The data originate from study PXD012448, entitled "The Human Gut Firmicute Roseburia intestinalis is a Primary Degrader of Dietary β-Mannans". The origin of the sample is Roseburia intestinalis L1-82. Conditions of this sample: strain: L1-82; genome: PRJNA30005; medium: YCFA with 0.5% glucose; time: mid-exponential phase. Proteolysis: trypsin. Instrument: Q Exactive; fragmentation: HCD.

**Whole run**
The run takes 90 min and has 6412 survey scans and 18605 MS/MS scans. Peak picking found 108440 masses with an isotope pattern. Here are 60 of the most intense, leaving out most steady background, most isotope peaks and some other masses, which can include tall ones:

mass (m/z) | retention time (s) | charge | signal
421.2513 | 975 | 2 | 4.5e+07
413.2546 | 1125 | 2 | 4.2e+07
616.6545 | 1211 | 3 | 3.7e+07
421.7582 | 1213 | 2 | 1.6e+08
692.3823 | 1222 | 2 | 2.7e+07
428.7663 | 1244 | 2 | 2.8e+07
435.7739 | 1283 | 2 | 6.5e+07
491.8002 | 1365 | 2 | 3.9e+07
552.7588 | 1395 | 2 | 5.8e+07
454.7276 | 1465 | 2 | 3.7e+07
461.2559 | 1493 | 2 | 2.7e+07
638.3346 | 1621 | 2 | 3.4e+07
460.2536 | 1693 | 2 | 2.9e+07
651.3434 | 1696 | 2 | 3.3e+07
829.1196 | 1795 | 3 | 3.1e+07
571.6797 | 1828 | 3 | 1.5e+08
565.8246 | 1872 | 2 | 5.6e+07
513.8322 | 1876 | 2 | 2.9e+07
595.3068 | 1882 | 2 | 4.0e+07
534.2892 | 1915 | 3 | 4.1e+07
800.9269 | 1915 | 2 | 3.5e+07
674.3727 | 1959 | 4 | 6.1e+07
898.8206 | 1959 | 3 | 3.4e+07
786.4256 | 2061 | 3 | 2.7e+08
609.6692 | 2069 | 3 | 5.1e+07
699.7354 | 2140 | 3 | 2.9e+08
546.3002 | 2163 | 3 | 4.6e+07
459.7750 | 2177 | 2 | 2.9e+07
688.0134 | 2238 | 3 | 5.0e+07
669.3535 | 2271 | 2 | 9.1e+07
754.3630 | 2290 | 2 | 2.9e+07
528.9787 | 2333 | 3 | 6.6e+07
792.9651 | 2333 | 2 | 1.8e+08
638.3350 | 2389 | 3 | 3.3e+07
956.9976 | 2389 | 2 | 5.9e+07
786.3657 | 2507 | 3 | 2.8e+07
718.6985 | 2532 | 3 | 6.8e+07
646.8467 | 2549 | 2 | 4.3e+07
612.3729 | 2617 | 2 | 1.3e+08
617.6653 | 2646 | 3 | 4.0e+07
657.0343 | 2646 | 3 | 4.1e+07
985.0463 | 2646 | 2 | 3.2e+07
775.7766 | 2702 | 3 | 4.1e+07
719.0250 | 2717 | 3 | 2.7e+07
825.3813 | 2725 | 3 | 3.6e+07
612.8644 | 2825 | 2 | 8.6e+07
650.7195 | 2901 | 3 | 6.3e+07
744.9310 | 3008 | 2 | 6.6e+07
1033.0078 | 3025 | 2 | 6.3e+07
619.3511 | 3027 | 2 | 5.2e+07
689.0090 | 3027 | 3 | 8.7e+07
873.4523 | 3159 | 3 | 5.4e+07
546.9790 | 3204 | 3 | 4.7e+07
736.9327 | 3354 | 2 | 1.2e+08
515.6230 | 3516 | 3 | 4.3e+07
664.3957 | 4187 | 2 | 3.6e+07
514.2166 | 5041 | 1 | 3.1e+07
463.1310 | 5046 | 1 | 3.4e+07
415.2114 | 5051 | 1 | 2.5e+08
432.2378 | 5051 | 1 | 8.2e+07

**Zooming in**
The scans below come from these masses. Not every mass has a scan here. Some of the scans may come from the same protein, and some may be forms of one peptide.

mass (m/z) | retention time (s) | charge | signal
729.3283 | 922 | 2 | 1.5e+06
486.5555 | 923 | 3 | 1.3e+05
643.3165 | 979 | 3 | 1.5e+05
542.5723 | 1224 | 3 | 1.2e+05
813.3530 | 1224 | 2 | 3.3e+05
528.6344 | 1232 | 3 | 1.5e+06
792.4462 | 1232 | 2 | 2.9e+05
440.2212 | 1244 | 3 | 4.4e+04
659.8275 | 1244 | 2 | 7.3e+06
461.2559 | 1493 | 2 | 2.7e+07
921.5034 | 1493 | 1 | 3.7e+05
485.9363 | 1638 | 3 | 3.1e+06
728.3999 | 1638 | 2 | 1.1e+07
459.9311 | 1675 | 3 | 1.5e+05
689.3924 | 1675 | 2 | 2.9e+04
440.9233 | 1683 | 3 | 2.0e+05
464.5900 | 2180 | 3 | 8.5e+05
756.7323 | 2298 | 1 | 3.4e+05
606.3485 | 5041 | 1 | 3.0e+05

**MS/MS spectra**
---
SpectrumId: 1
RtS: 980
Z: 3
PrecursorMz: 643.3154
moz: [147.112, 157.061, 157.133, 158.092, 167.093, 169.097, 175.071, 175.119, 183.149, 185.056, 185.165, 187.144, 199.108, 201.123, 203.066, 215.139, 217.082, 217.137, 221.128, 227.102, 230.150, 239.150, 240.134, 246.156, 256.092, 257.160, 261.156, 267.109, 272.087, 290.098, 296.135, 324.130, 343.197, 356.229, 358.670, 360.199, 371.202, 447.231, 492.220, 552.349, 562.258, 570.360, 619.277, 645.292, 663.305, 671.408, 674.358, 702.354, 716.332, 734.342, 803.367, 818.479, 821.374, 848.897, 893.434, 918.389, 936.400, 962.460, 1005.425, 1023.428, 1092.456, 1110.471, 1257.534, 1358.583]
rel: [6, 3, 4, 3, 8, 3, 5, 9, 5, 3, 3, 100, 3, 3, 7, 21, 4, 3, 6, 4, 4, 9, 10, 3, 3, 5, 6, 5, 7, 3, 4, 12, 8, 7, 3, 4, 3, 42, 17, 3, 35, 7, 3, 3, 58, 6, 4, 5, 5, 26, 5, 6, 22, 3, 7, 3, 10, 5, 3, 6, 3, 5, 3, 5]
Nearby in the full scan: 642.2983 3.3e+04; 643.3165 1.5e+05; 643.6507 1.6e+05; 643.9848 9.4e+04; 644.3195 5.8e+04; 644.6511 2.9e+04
Candidate: TIQKVTFSSDSATDSNAR (confidence 99%)
Source protein: Membrane-associated protease 1 (RIL182_02786, C7GEF0)
Matched peaks:
- 157.061: SS-H2O internal
- 158.092: y1-NH3+
- 175.071: SS internal
- 175.119: y1+
- 185.056: SD-H2O internal
- 187.144: a2+
- 201.123: VT internal
- 203.066: SD internal
- 215.139: b2+
- 217.082: TD internal
- 246.156: y2+
- 257.160: QK internal
- 272.087: SSD-H2O internal
- 290.098: SSD internal
- 343.197: b3+
- 356.229: QKV internal
- 358.670: y7-H2O++
- 360.199: y3+
- 447.231: y4+
- 552.349: b5-H2O+
- 562.258: y5+
- 570.360: b5+
- 645.292: y6-H2O+
- 663.305: y6+
- 671.408: b6+
- 716.332: y7-H2O+
- 734.342: y7+
- 803.367: y8-H2O+
- 818.479: b7+
- 821.374: y8+
- 848.897: y16-NH3++
- 918.389: y9-H2O+
- 936.400: y9+
- 1005.425: y10-H2O+
- 1023.428: y10+
- 1092.456: y11-H2O+
- 1110.471: y11+
- 1257.534: y12+
- 1358.583: y13+

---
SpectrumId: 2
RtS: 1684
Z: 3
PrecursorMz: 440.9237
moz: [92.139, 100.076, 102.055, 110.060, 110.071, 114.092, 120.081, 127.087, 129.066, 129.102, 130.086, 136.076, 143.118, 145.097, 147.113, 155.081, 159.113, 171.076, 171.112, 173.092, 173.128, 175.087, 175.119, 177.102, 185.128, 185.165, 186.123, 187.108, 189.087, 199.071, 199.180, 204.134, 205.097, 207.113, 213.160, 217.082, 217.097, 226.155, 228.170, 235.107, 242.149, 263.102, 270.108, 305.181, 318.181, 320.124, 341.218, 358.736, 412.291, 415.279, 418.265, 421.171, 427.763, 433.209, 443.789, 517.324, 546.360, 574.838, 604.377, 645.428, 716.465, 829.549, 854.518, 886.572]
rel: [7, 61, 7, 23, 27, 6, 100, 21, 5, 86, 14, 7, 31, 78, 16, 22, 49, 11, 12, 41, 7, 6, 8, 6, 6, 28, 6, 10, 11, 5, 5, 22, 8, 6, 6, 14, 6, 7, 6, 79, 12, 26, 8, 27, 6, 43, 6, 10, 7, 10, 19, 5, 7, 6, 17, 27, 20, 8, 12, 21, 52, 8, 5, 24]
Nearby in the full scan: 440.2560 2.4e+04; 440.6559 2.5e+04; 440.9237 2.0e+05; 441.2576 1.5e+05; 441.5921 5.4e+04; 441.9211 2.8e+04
Candidate: ATDFGIAVKITGK (confidence 99%)
Source protein: Membrane-associated protease 1 (RIL182_02786, C7GEF0)
Matched peaks:
- 120.081: Imm-F
- 129.102: y1-H2O+
- 130.086: y1-NH3+
- 143.118: GI-CO internal
- 145.097: a2+
- 147.113: y1+
- 155.081: b2-H2O+
- 171.112: GI internal
- 173.092: b2+
- 177.102: FG-CO internal
- 185.128: IA internal
- 186.123: y2-H2O+
- 187.108: y2-NH3+
- 189.087: TD-CO internal
- 199.071: TD-H2O internal
- 204.134: y2+
- 205.097: FG internal
- 217.082: TD internal
- 228.170: VK internal
- 235.107: DF-CO internal
- 242.149: GIA internal
- 263.102: DF internal
- 270.108: b3-H2O+
- 305.181: y3+
- 318.181: FGI internal
- 320.124: DFG internal
- 341.218: GIAV internal
- 358.736: y7++
- 412.291: IAVK internal
- 415.279: y8++
- 418.265: y4+
- 421.171: TDFG internal
- 433.209: DFGI internal
- 443.789: y9++
- 517.324: y10++
- 546.360: y5+
- 574.838: y11++
- 645.428: y6+
- 716.465: y7+
- 829.549: y8+
- 886.572: y9+

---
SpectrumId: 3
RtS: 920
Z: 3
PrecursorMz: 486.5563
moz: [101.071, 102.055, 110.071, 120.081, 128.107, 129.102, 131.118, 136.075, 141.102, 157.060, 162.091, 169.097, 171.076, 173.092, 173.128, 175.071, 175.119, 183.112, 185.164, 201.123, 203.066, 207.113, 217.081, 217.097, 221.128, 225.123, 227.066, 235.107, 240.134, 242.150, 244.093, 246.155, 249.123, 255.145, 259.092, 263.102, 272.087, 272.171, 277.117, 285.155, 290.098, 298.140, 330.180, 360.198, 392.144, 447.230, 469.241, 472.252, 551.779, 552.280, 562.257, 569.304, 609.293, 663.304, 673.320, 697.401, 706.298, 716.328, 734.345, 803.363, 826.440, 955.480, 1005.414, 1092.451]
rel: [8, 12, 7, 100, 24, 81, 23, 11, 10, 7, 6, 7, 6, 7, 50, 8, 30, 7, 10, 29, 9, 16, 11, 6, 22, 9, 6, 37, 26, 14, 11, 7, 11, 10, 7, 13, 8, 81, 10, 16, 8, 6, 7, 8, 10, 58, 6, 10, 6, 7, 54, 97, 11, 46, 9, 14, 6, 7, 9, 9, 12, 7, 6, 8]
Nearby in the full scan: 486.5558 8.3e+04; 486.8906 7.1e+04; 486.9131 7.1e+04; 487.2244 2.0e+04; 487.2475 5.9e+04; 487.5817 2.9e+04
Compared with scan 1, this peptide measures about 470.28 Da lighter. Shared peaks include scan 1's y1+, y2+, y3+, y4+, y5+, y6+ and y7+.
Candidate: VTFSSDSATDSNAR (confidence 99%)
Source protein: Membrane-associated protease 1 (RIL182_02786, C7GEF0)
Matched peaks:
- 120.081: Imm-F
- 173.128: a2+
- 175.119: y1+
- 183.112: b2-H2O+
- 201.123: b2+
- 246.155: y2+
- 272.087: SSD-H2O internal
- 290.098: SSD internal
- 330.180: b3-H2O+
- 360.198: y3+
- 447.230: y4+
- 562.257: y5+
- 663.304: y6+
- 706.298: b7-H2O+
- 716.328: y7-H2O+
- 734.345: y7+
- 803.363: y8-H2O+
- 1005.414: y10-H2O+
- 1092.451: y11-H2O+

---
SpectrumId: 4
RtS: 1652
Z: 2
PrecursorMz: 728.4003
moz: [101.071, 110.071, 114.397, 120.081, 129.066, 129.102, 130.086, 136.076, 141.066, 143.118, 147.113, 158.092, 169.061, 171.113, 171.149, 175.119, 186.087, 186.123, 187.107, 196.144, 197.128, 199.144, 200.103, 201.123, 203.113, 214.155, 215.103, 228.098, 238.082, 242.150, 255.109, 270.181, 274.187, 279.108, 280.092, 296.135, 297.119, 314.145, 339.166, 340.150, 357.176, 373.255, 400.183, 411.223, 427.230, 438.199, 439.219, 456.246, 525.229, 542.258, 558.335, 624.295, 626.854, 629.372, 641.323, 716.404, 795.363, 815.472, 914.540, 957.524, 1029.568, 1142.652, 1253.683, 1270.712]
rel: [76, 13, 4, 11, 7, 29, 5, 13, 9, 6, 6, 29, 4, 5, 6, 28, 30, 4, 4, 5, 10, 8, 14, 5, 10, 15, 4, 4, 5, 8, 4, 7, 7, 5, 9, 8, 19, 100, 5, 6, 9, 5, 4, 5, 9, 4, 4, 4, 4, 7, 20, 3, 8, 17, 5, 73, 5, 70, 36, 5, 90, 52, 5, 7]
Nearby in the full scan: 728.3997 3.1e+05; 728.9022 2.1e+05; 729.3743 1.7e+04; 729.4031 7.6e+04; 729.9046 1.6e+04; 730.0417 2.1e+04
Candidate: NAQIDVVSAGQVVR (confidence 99%)
Source protein: Membrane-associated protease 1 (RIL182_02786, C7GEF0)
Matched peaks:
- 101.071: Imm-Q
- 129.066: AG internal
- 158.092: a2+
- 169.061: b2-NH3+
- 171.149: VV-CO internal
- 175.119: y1+
- 186.087: b2+
- 187.107: VS internal
- 199.144: VV internal
- 200.103: AQ internal
- 214.155: QI-CO internal
- 215.103: DV internal
- 242.150: QI internal
- 274.187: y2+
- 296.135: b3-H2O+
- 297.119: b3-NH3+
- 314.145: b3+
- 357.176: QID internal
- 373.255: y3+
- 427.230: b4+
- 456.246: QIDV internal
- 525.229: b5-NH3+
- 542.258: b5+
- 558.335: y5+
- 624.295: b6-NH3+
- 626.854: y12-H2O++
- 629.372: y6+
- 641.323: b6+
- 716.404: y7+
- 815.472: y8+
- 914.540: y9+
- 1029.568: y10+
- 1142.652: y11+
- 1253.683: y12-NH3+
- 1270.712: y12+

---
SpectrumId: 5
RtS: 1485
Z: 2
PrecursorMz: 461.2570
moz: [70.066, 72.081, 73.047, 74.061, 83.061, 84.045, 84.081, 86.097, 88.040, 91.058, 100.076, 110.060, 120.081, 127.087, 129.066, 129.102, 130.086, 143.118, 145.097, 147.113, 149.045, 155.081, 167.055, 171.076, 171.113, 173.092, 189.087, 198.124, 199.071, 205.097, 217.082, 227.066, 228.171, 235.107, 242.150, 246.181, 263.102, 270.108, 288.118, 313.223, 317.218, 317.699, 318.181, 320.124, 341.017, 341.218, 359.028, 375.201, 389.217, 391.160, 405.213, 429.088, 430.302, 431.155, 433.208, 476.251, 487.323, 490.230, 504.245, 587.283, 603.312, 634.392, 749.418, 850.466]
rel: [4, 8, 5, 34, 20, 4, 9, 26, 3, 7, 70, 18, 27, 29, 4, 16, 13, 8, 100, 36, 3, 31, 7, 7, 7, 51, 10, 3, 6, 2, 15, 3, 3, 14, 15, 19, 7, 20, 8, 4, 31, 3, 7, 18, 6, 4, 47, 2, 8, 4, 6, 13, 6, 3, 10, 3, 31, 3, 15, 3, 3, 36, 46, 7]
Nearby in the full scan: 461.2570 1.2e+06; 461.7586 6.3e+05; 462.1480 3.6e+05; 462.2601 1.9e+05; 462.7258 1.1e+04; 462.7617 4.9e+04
Relative to scan 2, the neutral mass is about 399.25 Da lighter. The peaks in common include scan 2's b2+ and y1+. Moved by the same mass, divided by the ion's charge: scan 2's y6+ to 246.181 (y2+ here), y7+ to 317.218 (y3+ here), y8+ to 430.302 (y4+ here), y9+ to 487.323 (y5+ here), y10++ to 317.699 (y6++ here).
Candidate: ATDFGIAVK (confidence 99%)
Source protein: Membrane-associated protease 1 (RIL182_02786, C7GEF0)
Matched peaks:
- 72.081: Imm-V
- 74.061: Imm-T
- 84.081: Imm-K-NH3
- 86.097: Imm-L/I
- 88.040: Imm-D
- 120.081: Imm-F
- 129.102: y1-H2O+
- 130.086: y1-NH3+
- 143.118: GI-CO internal
- 145.097: a2+
- 147.113: y1+
- 155.081: b2-H2O+
- 171.113: GI internal
- 173.092: b2+
- 189.087: TD-CO internal
- 199.071: TD-H2O internal
- 205.097: FG internal
- 217.082: TD internal
- 228.171: y2-H2O+
- 235.107: DF-CO internal
- 242.150: GIA internal
- 246.181: y2+
- 263.102: DF internal
- 270.108: b3-H2O+
- 288.118: b3+
- 317.218: y3+
- 317.699: y6++
- 318.181: FGI internal
- 320.124: DFG internal
- 341.218: GIAV internal
- 389.217: FGIA internal
- 430.302: y4+
- 433.208: DFGI internal
- 487.323: y5+
- 587.283: b6-H2O+
- 634.392: y6+
- 749.418: y7+
- 850.466: y8+

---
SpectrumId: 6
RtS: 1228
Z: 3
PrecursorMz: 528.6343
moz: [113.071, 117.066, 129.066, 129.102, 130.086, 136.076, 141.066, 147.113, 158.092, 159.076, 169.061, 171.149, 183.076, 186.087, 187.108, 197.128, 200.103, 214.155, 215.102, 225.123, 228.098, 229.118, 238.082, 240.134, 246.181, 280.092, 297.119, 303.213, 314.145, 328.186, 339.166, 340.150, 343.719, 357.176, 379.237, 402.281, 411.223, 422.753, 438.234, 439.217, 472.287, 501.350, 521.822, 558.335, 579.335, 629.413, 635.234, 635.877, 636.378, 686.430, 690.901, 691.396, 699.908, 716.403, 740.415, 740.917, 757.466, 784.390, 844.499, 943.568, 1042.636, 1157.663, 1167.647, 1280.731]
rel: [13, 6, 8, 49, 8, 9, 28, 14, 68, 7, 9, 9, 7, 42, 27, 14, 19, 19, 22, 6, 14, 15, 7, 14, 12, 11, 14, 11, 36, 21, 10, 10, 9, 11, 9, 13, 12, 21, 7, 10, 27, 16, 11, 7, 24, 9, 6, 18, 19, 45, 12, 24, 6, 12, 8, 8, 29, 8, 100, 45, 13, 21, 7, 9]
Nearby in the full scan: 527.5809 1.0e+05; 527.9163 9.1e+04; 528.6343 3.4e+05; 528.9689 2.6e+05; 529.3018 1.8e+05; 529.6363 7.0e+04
Against scan 4, the neutral mass is about 128.10 Da heavier. Recurring here: that scan's b2+ and b3+. Moved by the same mass: that scan's y1+ to 303.213 (y2+ here), y2+ to 402.281 (y3+ here), y3+ to 501.350 (y4+ here), y5+ to 686.430 (y6+ here), y6+ to 757.466 (y7+ here).
Candidate: NAQIDVVSAGQVVRK (confidence 99%)
Source protein: Membrane-associated protease 1 (RIL182_02786, C7GEF0)
Matched peaks:
- 129.066: AG internal
- 129.102: y1-H2O+
- 130.086: y1-NH3+
- 141.066: SA-H2O internal
- 147.113: y1+
- 158.092: a2+
- 159.076: SA internal
- 169.061: b2-NH3+
- 186.087: b2+
- 187.108: VS internal
- 200.103: AQ internal
- 215.102: DV internal
- 229.118: ID internal
- 297.119: b3-NH3+
- 303.213: y2+
- 314.145: b3+
- 328.186: IDV internal
- 343.719: y6++
- 357.176: QID internal
- 379.237: y7++
- 402.281: y3+
- 422.753: y8++
- 472.287: y9++
- 501.350: y4+
- 521.822: y10++
- 579.335: y11++
- 629.413: y5+
- 635.877: y12++
- 636.378: y12++ iso1
- 686.430: y6+
- 690.901: y13-H2O++
- 691.396: y13-NH3++
- 699.908: y13++
- 757.466: y7+
- 844.499: y8+
- 943.568: y9+
- 1042.636: y10+
- 1157.663: y11+

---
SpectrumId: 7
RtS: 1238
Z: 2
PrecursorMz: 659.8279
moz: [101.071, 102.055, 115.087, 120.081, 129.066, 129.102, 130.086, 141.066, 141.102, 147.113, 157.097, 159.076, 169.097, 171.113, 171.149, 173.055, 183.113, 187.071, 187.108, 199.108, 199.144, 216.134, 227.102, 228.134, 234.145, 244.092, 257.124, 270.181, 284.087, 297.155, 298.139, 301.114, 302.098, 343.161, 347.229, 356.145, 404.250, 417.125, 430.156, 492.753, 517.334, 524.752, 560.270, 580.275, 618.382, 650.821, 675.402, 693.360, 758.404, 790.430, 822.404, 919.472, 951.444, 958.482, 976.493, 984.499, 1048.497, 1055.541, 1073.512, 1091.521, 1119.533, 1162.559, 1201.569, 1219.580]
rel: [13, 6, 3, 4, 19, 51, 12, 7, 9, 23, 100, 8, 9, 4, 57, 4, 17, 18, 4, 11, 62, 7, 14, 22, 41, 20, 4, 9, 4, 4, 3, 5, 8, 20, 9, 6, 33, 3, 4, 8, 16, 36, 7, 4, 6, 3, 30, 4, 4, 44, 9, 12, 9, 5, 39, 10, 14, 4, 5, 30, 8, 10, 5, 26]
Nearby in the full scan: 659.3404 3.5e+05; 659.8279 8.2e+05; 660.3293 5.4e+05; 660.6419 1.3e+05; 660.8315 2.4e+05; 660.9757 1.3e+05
Candidate: VGADGEDGTLGLSK (confidence 99%)
Source protein: Membrane-associated protease 1 (RIL182_02786, C7GEF0)
Matched peaks:
- 101.071: GA-CO internal
- 102.055: Imm-E
- 129.066: GA internal
- 129.102: a2+
- 130.086: y1-NH3+
- 141.066: GT-H2O internal
- 147.113: y1+
- 157.097: b2+
- 159.076: GT internal
- 171.113: LG internal
- 173.055: DG internal
- 187.071: AD internal
- 216.134: y2-H2O+
- 228.134: b3+
- 234.145: y2+
- 244.092: GAD internal
- 284.087: DGE-H2O internal
- 301.114: GADG internal
- 302.098: DGE internal
- 343.161: b4+
- 347.229: y3+
- 404.250: y4+
- 417.125: DGED internal
- 517.334: y5+
- 618.382: y6+
- 650.821: precursor-H2O++
- 675.402: y7+
- 790.430: y8+
- 919.472: y9+
- 958.482: y10-H2O+
- 976.493: y10+
- 1073.512: y11-H2O+
- 1091.521: y11+
- 1162.559: y12+
- 1201.569: y13-H2O+
- 1219.580: y13+
Likely co-fragmented peptide: VVAPEELM[+15.9949]NTAK (2+), giving b2+ 199.144, b3+ 270.181, y5+ 580.275, y6+ 693.360, y7+ 822.404, y8+ 951.444, y9+ 1048.497, y10+ 1119.533

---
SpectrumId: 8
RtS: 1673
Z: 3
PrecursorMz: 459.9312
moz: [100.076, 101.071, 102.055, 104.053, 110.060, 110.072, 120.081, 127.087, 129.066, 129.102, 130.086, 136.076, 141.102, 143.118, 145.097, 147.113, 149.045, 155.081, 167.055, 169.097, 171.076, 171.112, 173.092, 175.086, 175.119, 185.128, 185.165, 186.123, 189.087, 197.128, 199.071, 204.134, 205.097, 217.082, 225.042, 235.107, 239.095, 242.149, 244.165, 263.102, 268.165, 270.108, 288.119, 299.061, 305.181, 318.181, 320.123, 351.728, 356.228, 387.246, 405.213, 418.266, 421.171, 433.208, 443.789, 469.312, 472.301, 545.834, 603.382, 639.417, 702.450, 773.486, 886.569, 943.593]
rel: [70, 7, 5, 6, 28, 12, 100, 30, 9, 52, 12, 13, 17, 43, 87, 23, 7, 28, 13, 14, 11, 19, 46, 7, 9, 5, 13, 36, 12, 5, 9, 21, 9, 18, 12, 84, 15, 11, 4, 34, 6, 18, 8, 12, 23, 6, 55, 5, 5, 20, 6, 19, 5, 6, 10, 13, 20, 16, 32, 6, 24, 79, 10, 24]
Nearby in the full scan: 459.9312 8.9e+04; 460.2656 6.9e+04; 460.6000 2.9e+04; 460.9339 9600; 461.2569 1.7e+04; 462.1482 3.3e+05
Compared with scan 2, this peptide measures about 57.02 Da heavier. Recurring here: scan 2's b2+, y1+, y2+, y3+ and y4+. Shifted by that mass, divided by the ion's charge: scan 2's y5+ to 603.382, y6+ to 702.450, y7+ to 773.486, y7++ to 387.246, y8+ to 886.569.
Candidate: ATDFGIAVK[+57.0215]ITGK (confidence 90%)
Source protein: Membrane-associated protease 1 (RIL182_02786, C7GEF0)
Matched peaks:
- 120.081: Imm-F
- 129.102: y1-H2O+
- 130.086: y1-NH3+
- 143.118: GI-CO internal
- 145.097: a2+
- 147.113: y1+
- 155.081: b2-H2O+
- 171.112: GI internal
- 173.092: b2+
- 185.128: IA internal
- 186.123: y2-H2O+
- 189.087: TD-CO internal
- 199.071: TD-H2O internal
- 204.134: y2+
- 205.097: FG internal
- 217.082: TD internal
- 235.107: DF-CO internal
- 242.149: GIA internal
- 263.102: DF internal
- 270.108: b3-H2O+
- 288.119: b3+
- 305.181: y3+
- 318.181: FGI internal
- 320.123: DFG internal
- 351.728: y6++
- 356.228: AVK[+57.0215] internal
- 387.246: y7++
- 418.266: y4+
- 421.171: TDFG internal
- 433.208: DFGI internal
- 443.789: y8++
- 469.312: IAVK[+57.0215] internal
- 472.301: y9++
- 545.834: y10++
- 603.382: y5+
- 702.450: y6+
- 773.486: y7+
- 886.569: y8+
- 943.593: y9+

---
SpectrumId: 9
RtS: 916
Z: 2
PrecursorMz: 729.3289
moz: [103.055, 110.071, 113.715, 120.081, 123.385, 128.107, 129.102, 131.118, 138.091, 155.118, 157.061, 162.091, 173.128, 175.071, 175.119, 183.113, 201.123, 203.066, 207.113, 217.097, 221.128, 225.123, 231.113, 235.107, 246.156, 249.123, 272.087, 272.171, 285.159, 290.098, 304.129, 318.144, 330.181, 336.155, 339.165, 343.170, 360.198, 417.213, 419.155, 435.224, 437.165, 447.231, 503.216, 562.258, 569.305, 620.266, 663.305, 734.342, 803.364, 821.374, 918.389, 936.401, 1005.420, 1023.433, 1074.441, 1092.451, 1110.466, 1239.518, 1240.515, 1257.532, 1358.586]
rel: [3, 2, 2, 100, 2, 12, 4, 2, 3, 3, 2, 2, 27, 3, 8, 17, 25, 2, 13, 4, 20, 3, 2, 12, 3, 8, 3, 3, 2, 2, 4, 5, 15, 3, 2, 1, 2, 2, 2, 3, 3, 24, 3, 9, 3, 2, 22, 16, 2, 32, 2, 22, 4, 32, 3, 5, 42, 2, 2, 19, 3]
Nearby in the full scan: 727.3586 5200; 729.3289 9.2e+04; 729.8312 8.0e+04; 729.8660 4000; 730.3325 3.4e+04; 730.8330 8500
Same neutral mass as scan 3, at another charge and at about the same time. Shared peaks include scan 3's b2+, y1+, y2+, y3+, y4+, y5+, y6+ and y7+.
Candidate: VTFSSDSATDSNAR (confidence 99%)
Source protein: Membrane-associated protease 1 (RIL182_02786, C7GEF0)
Matched peaks:
- 120.081: Imm-F
- 157.061: SS-H2O internal
- 173.128: a2+
- 175.071: SS internal
- 175.119: y1+
- 183.113: b2-H2O+
- 201.123: b2+
- 203.066: SD internal
- 207.113: FS-CO internal
- 217.097: FS-H2O internal
- 221.128: TF-CO internal
- 231.113: TF-H2O internal
- 235.107: FS internal
- 246.156: y2+
- 249.123: TF internal
- 272.087: SSD-H2O internal
- 290.098: SSD internal
- 318.144: TFS-H2O internal
- 330.181: b3-H2O+
- 336.155: TFS internal
- 343.170: y3-NH3+
- 360.198: y3+
- 417.213: b4-H2O+
- 435.224: b4+
- 437.165: FSSD internal
- 447.231: y4+
- 503.216: y10-H2O++
- 562.258: y5+
- 620.266: y12-H2O++
- 663.305: y6+
- 734.342: y7+
- 803.364: y8-H2O+
- 821.374: y8+
- 918.389: y9-H2O+
- 936.401: y9+
- 1005.420: y10-H2O+
- 1023.433: y10+
- 1092.451: y11-H2O+
- 1110.466: y11+
- 1239.518: y12-H2O+
- 1240.515: y12-NH3+
- 1257.532: y12+
- 1358.586: y13+

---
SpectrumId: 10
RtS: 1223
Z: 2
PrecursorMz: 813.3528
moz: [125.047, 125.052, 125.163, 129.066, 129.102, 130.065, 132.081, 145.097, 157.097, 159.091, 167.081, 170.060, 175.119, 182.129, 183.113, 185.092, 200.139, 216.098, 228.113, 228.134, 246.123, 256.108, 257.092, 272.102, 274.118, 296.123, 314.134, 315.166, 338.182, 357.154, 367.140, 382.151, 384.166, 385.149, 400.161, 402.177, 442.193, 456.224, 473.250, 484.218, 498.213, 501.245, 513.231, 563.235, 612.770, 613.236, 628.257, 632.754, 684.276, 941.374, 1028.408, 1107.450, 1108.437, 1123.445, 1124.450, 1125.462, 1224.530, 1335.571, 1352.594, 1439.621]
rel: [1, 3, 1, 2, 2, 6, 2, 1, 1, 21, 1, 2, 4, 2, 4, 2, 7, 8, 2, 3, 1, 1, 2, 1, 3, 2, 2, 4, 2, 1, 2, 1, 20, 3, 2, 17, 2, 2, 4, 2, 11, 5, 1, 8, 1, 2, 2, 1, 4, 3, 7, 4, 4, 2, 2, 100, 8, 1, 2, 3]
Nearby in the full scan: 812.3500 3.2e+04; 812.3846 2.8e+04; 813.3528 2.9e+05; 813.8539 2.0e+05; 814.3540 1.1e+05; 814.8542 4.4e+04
Candidate: WSQVPSEQADC[+57.0215]YR (confidence 99%)
Source protein: Membrane-associated protease 1 (RIL182_02786, C7GEF0)
Matched peaks:
- 157.097: PS-CO internal
- 159.091: Imm-W
- 167.081: PS-H2O internal
- 175.119: y1+
- 185.092: PS internal
- 200.139: QV-CO internal
- 216.098: SQ internal
- 228.134: QV internal
- 246.123: a2+
- 256.108: b2-H2O+
- 274.118: b2+
- 296.123: PSE-H2O internal
- 314.134: PSE internal
- 315.166: SQV internal
- 338.182: y2+
- 384.166: b3-H2O+
- 385.149: b3-NH3+
- 402.177: b3+
- 442.193: PSEQ internal
- 473.250: a4+
- 484.218: b4-NH3+
- 498.213: y3+
- 501.245: b4+
- 513.231: PSEQA internal
- 563.235: y9++
- 612.770: y10++
- 613.236: y4+
- 628.257: PSEQAD internal
- 684.276: y5+
- 941.374: y7+
- 1028.408: y8+
- 1107.450: y9-H2O+
- 1108.437: y9-NH3+
- 1125.462: y9+
- 1224.530: y10+
- 1335.571: y11-NH3+
- 1352.594: y11+
- 1439.621: y12+

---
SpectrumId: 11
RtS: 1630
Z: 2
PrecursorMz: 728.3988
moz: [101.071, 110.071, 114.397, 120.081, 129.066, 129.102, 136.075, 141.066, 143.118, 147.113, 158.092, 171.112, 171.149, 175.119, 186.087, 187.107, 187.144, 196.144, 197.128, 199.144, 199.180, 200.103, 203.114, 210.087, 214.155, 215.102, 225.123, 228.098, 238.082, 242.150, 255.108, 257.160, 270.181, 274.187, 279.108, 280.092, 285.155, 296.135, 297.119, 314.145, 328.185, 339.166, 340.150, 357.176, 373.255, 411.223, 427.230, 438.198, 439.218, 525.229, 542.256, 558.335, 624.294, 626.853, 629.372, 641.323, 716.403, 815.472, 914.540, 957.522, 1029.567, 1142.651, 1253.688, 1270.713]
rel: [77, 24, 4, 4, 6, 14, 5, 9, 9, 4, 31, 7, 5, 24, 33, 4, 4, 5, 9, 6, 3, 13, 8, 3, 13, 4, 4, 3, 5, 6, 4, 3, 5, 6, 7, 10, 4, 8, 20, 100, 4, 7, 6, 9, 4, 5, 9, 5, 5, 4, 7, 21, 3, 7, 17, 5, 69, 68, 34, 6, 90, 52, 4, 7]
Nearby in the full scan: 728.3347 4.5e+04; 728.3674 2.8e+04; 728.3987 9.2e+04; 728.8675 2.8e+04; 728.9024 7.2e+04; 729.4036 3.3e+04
The same precursor as scan 4 and at about the same time. Recurring here: that scan's y5+, y6+, y7+, y8+, y9+, y10+, y11+ and y12+.
Candidate: NAQIDVVSAGQVVR (confidence 99%)
Source protein: Membrane-associated protease 1 (RIL182_02786, C7GEF0)
Matched peaks:
- 101.071: Imm-Q
- 129.066: AG internal
- 158.092: a2+
- 171.149: VV-CO internal
- 175.119: y1+
- 186.087: b2+
- 187.107: VS internal
- 199.144: VV internal
- 200.103: AQ internal
- 214.155: QI-CO internal
- 215.102: DV internal
- 242.150: QI internal
- 257.160: y2-NH3+
- 274.187: y2+
- 285.155: GQV internal
- 296.135: b3-H2O+
- 297.119: b3-NH3+
- 314.145: b3+
- 328.185: IDV internal
- 357.176: QID internal
- 373.255: y3+
- 427.230: b4+
- 525.229: b5-NH3+
- 542.256: b5+
- 558.335: y5+
- 624.294: b6-NH3+
- 626.853: y12-H2O++
- 629.372: y6+
- 641.323: b6+
- 716.403: y7+
- 815.472: y8+
- 914.540: y9+
- 1029.567: y10+
- 1142.651: y11+
- 1253.688: y12-NH3+
- 1270.713: y12+

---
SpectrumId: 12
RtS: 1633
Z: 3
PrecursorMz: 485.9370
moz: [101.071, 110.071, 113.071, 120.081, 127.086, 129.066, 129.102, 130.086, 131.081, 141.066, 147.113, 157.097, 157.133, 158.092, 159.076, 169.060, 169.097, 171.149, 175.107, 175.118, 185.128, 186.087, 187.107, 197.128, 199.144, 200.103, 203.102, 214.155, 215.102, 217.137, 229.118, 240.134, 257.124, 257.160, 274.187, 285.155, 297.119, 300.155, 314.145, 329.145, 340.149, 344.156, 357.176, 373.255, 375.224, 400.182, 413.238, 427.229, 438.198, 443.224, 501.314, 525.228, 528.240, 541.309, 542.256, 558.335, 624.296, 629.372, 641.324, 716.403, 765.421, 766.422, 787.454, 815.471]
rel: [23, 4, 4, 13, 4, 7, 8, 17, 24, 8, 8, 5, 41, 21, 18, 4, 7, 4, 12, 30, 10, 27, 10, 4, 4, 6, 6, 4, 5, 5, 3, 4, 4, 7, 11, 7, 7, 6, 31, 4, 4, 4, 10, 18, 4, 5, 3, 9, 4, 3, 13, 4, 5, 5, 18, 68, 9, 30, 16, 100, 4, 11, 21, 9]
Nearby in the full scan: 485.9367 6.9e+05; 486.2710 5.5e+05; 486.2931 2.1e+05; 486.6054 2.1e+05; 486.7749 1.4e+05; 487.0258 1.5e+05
The same neutral mass as scan 4, in a different charge state and at about the same time. The peaks in common include that scan's b6+, y1+, y2+, y3+, y5+, y6+, y7+ and y8+.
Candidate: NAQIDVVSAGQVVR (confidence 99%)
Source protein: Membrane-associated protease 1 (RIL182_02786, C7GEF0)
Matched peaks:
- 101.071: Imm-Q
- 129.066: AG internal
- 131.081: SA-CO internal
- 141.066: SA-H2O internal
- 158.092: a2+
- 159.076: SA internal
- 169.060: b2-NH3+
- 169.097: VS-H2O internal
- 171.149: VV-CO internal
- 175.118: y1+
- 186.087: b2+
- 187.107: VS internal
- 199.144: VV internal
- 200.103: AQ internal
- 215.102: DV internal
- 229.118: ID internal
- 257.124: AGQ internal
- 257.160: y2-NH3+
- 274.187: y2+
- 285.155: GQV internal
- 297.119: b3-NH3+
- 314.145: b3+
- 344.156: SAGQ internal
- 357.176: QID internal
- 373.255: y3+
- 427.229: b4+
- 501.314: y4+
- 525.228: b5-NH3+
- 541.309: y5-NH3+
- 542.256: b5+
- 558.335: y5+
- 624.296: b6-NH3+
- 629.372: y6+
- 641.324: b6+
- 716.403: y7+
- 815.471: y8+

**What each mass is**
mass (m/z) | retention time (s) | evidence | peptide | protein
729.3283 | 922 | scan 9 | VTFSSDSATDSNAR | Membrane-associated protease 1 (C7GEF0)
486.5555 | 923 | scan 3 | VTFSSDSATDSNAR | Membrane-associated protease 1 (C7GEF0)
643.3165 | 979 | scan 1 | TIQKVTFSSDSATDSNAR | Membrane-associated protease 1 (C7GEF0)
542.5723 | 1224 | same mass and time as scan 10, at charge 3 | WSQVPSEQADC[+57.0215]YR | Membrane-associated protease 1 (C7GEF0)
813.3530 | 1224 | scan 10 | WSQVPSEQADC[+57.0215]YR | Membrane-associated protease 1 (C7GEF0)
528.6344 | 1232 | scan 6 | NAQIDVVSAGQVVRK | Membrane-associated protease 1 (C7GEF0)
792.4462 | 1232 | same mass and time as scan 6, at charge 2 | NAQIDVVSAGQVVRK | Membrane-associated protease 1 (C7GEF0)
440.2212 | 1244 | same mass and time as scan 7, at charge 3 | VGADGEDGTLGLSK | Membrane-associated protease 1 (C7GEF0)
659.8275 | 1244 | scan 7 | VGADGEDGTLGLSK | Membrane-associated protease 1 (C7GEF0)
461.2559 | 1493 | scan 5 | ATDFGIAVK | Membrane-associated protease 1 (C7GEF0)
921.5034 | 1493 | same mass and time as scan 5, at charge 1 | ATDFGIAVK | Membrane-associated protease 1 (C7GEF0)
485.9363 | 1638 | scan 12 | NAQIDVVSAGQVVR | Membrane-associated protease 1 (C7GEF0)
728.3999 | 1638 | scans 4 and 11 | NAQIDVVSAGQVVR | Membrane-associated protease 1 (C7GEF0)
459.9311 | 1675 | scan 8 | ATDFGIAVK[+57.0215]ITGK | Membrane-associated protease 1 (C7GEF0)
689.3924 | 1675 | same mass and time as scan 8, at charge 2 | ATDFGIAVK[+57.0215]ITGK | Membrane-associated protease 1 (C7GEF0)
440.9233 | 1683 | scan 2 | ATDFGIAVKITGK | Membrane-associated protease 1 (C7GEF0)
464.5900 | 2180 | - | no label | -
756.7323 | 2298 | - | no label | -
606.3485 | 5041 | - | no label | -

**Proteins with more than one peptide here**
- Scans 1, 2, 3, 4, 5, 6, 7, 8, 9, 10, 11 and 12: 8 peptides of Membrane-associated protease 1 (RIL182_02786, C7GEF0). These scans cover residues 20-50 and 55-96 of its 142 residues.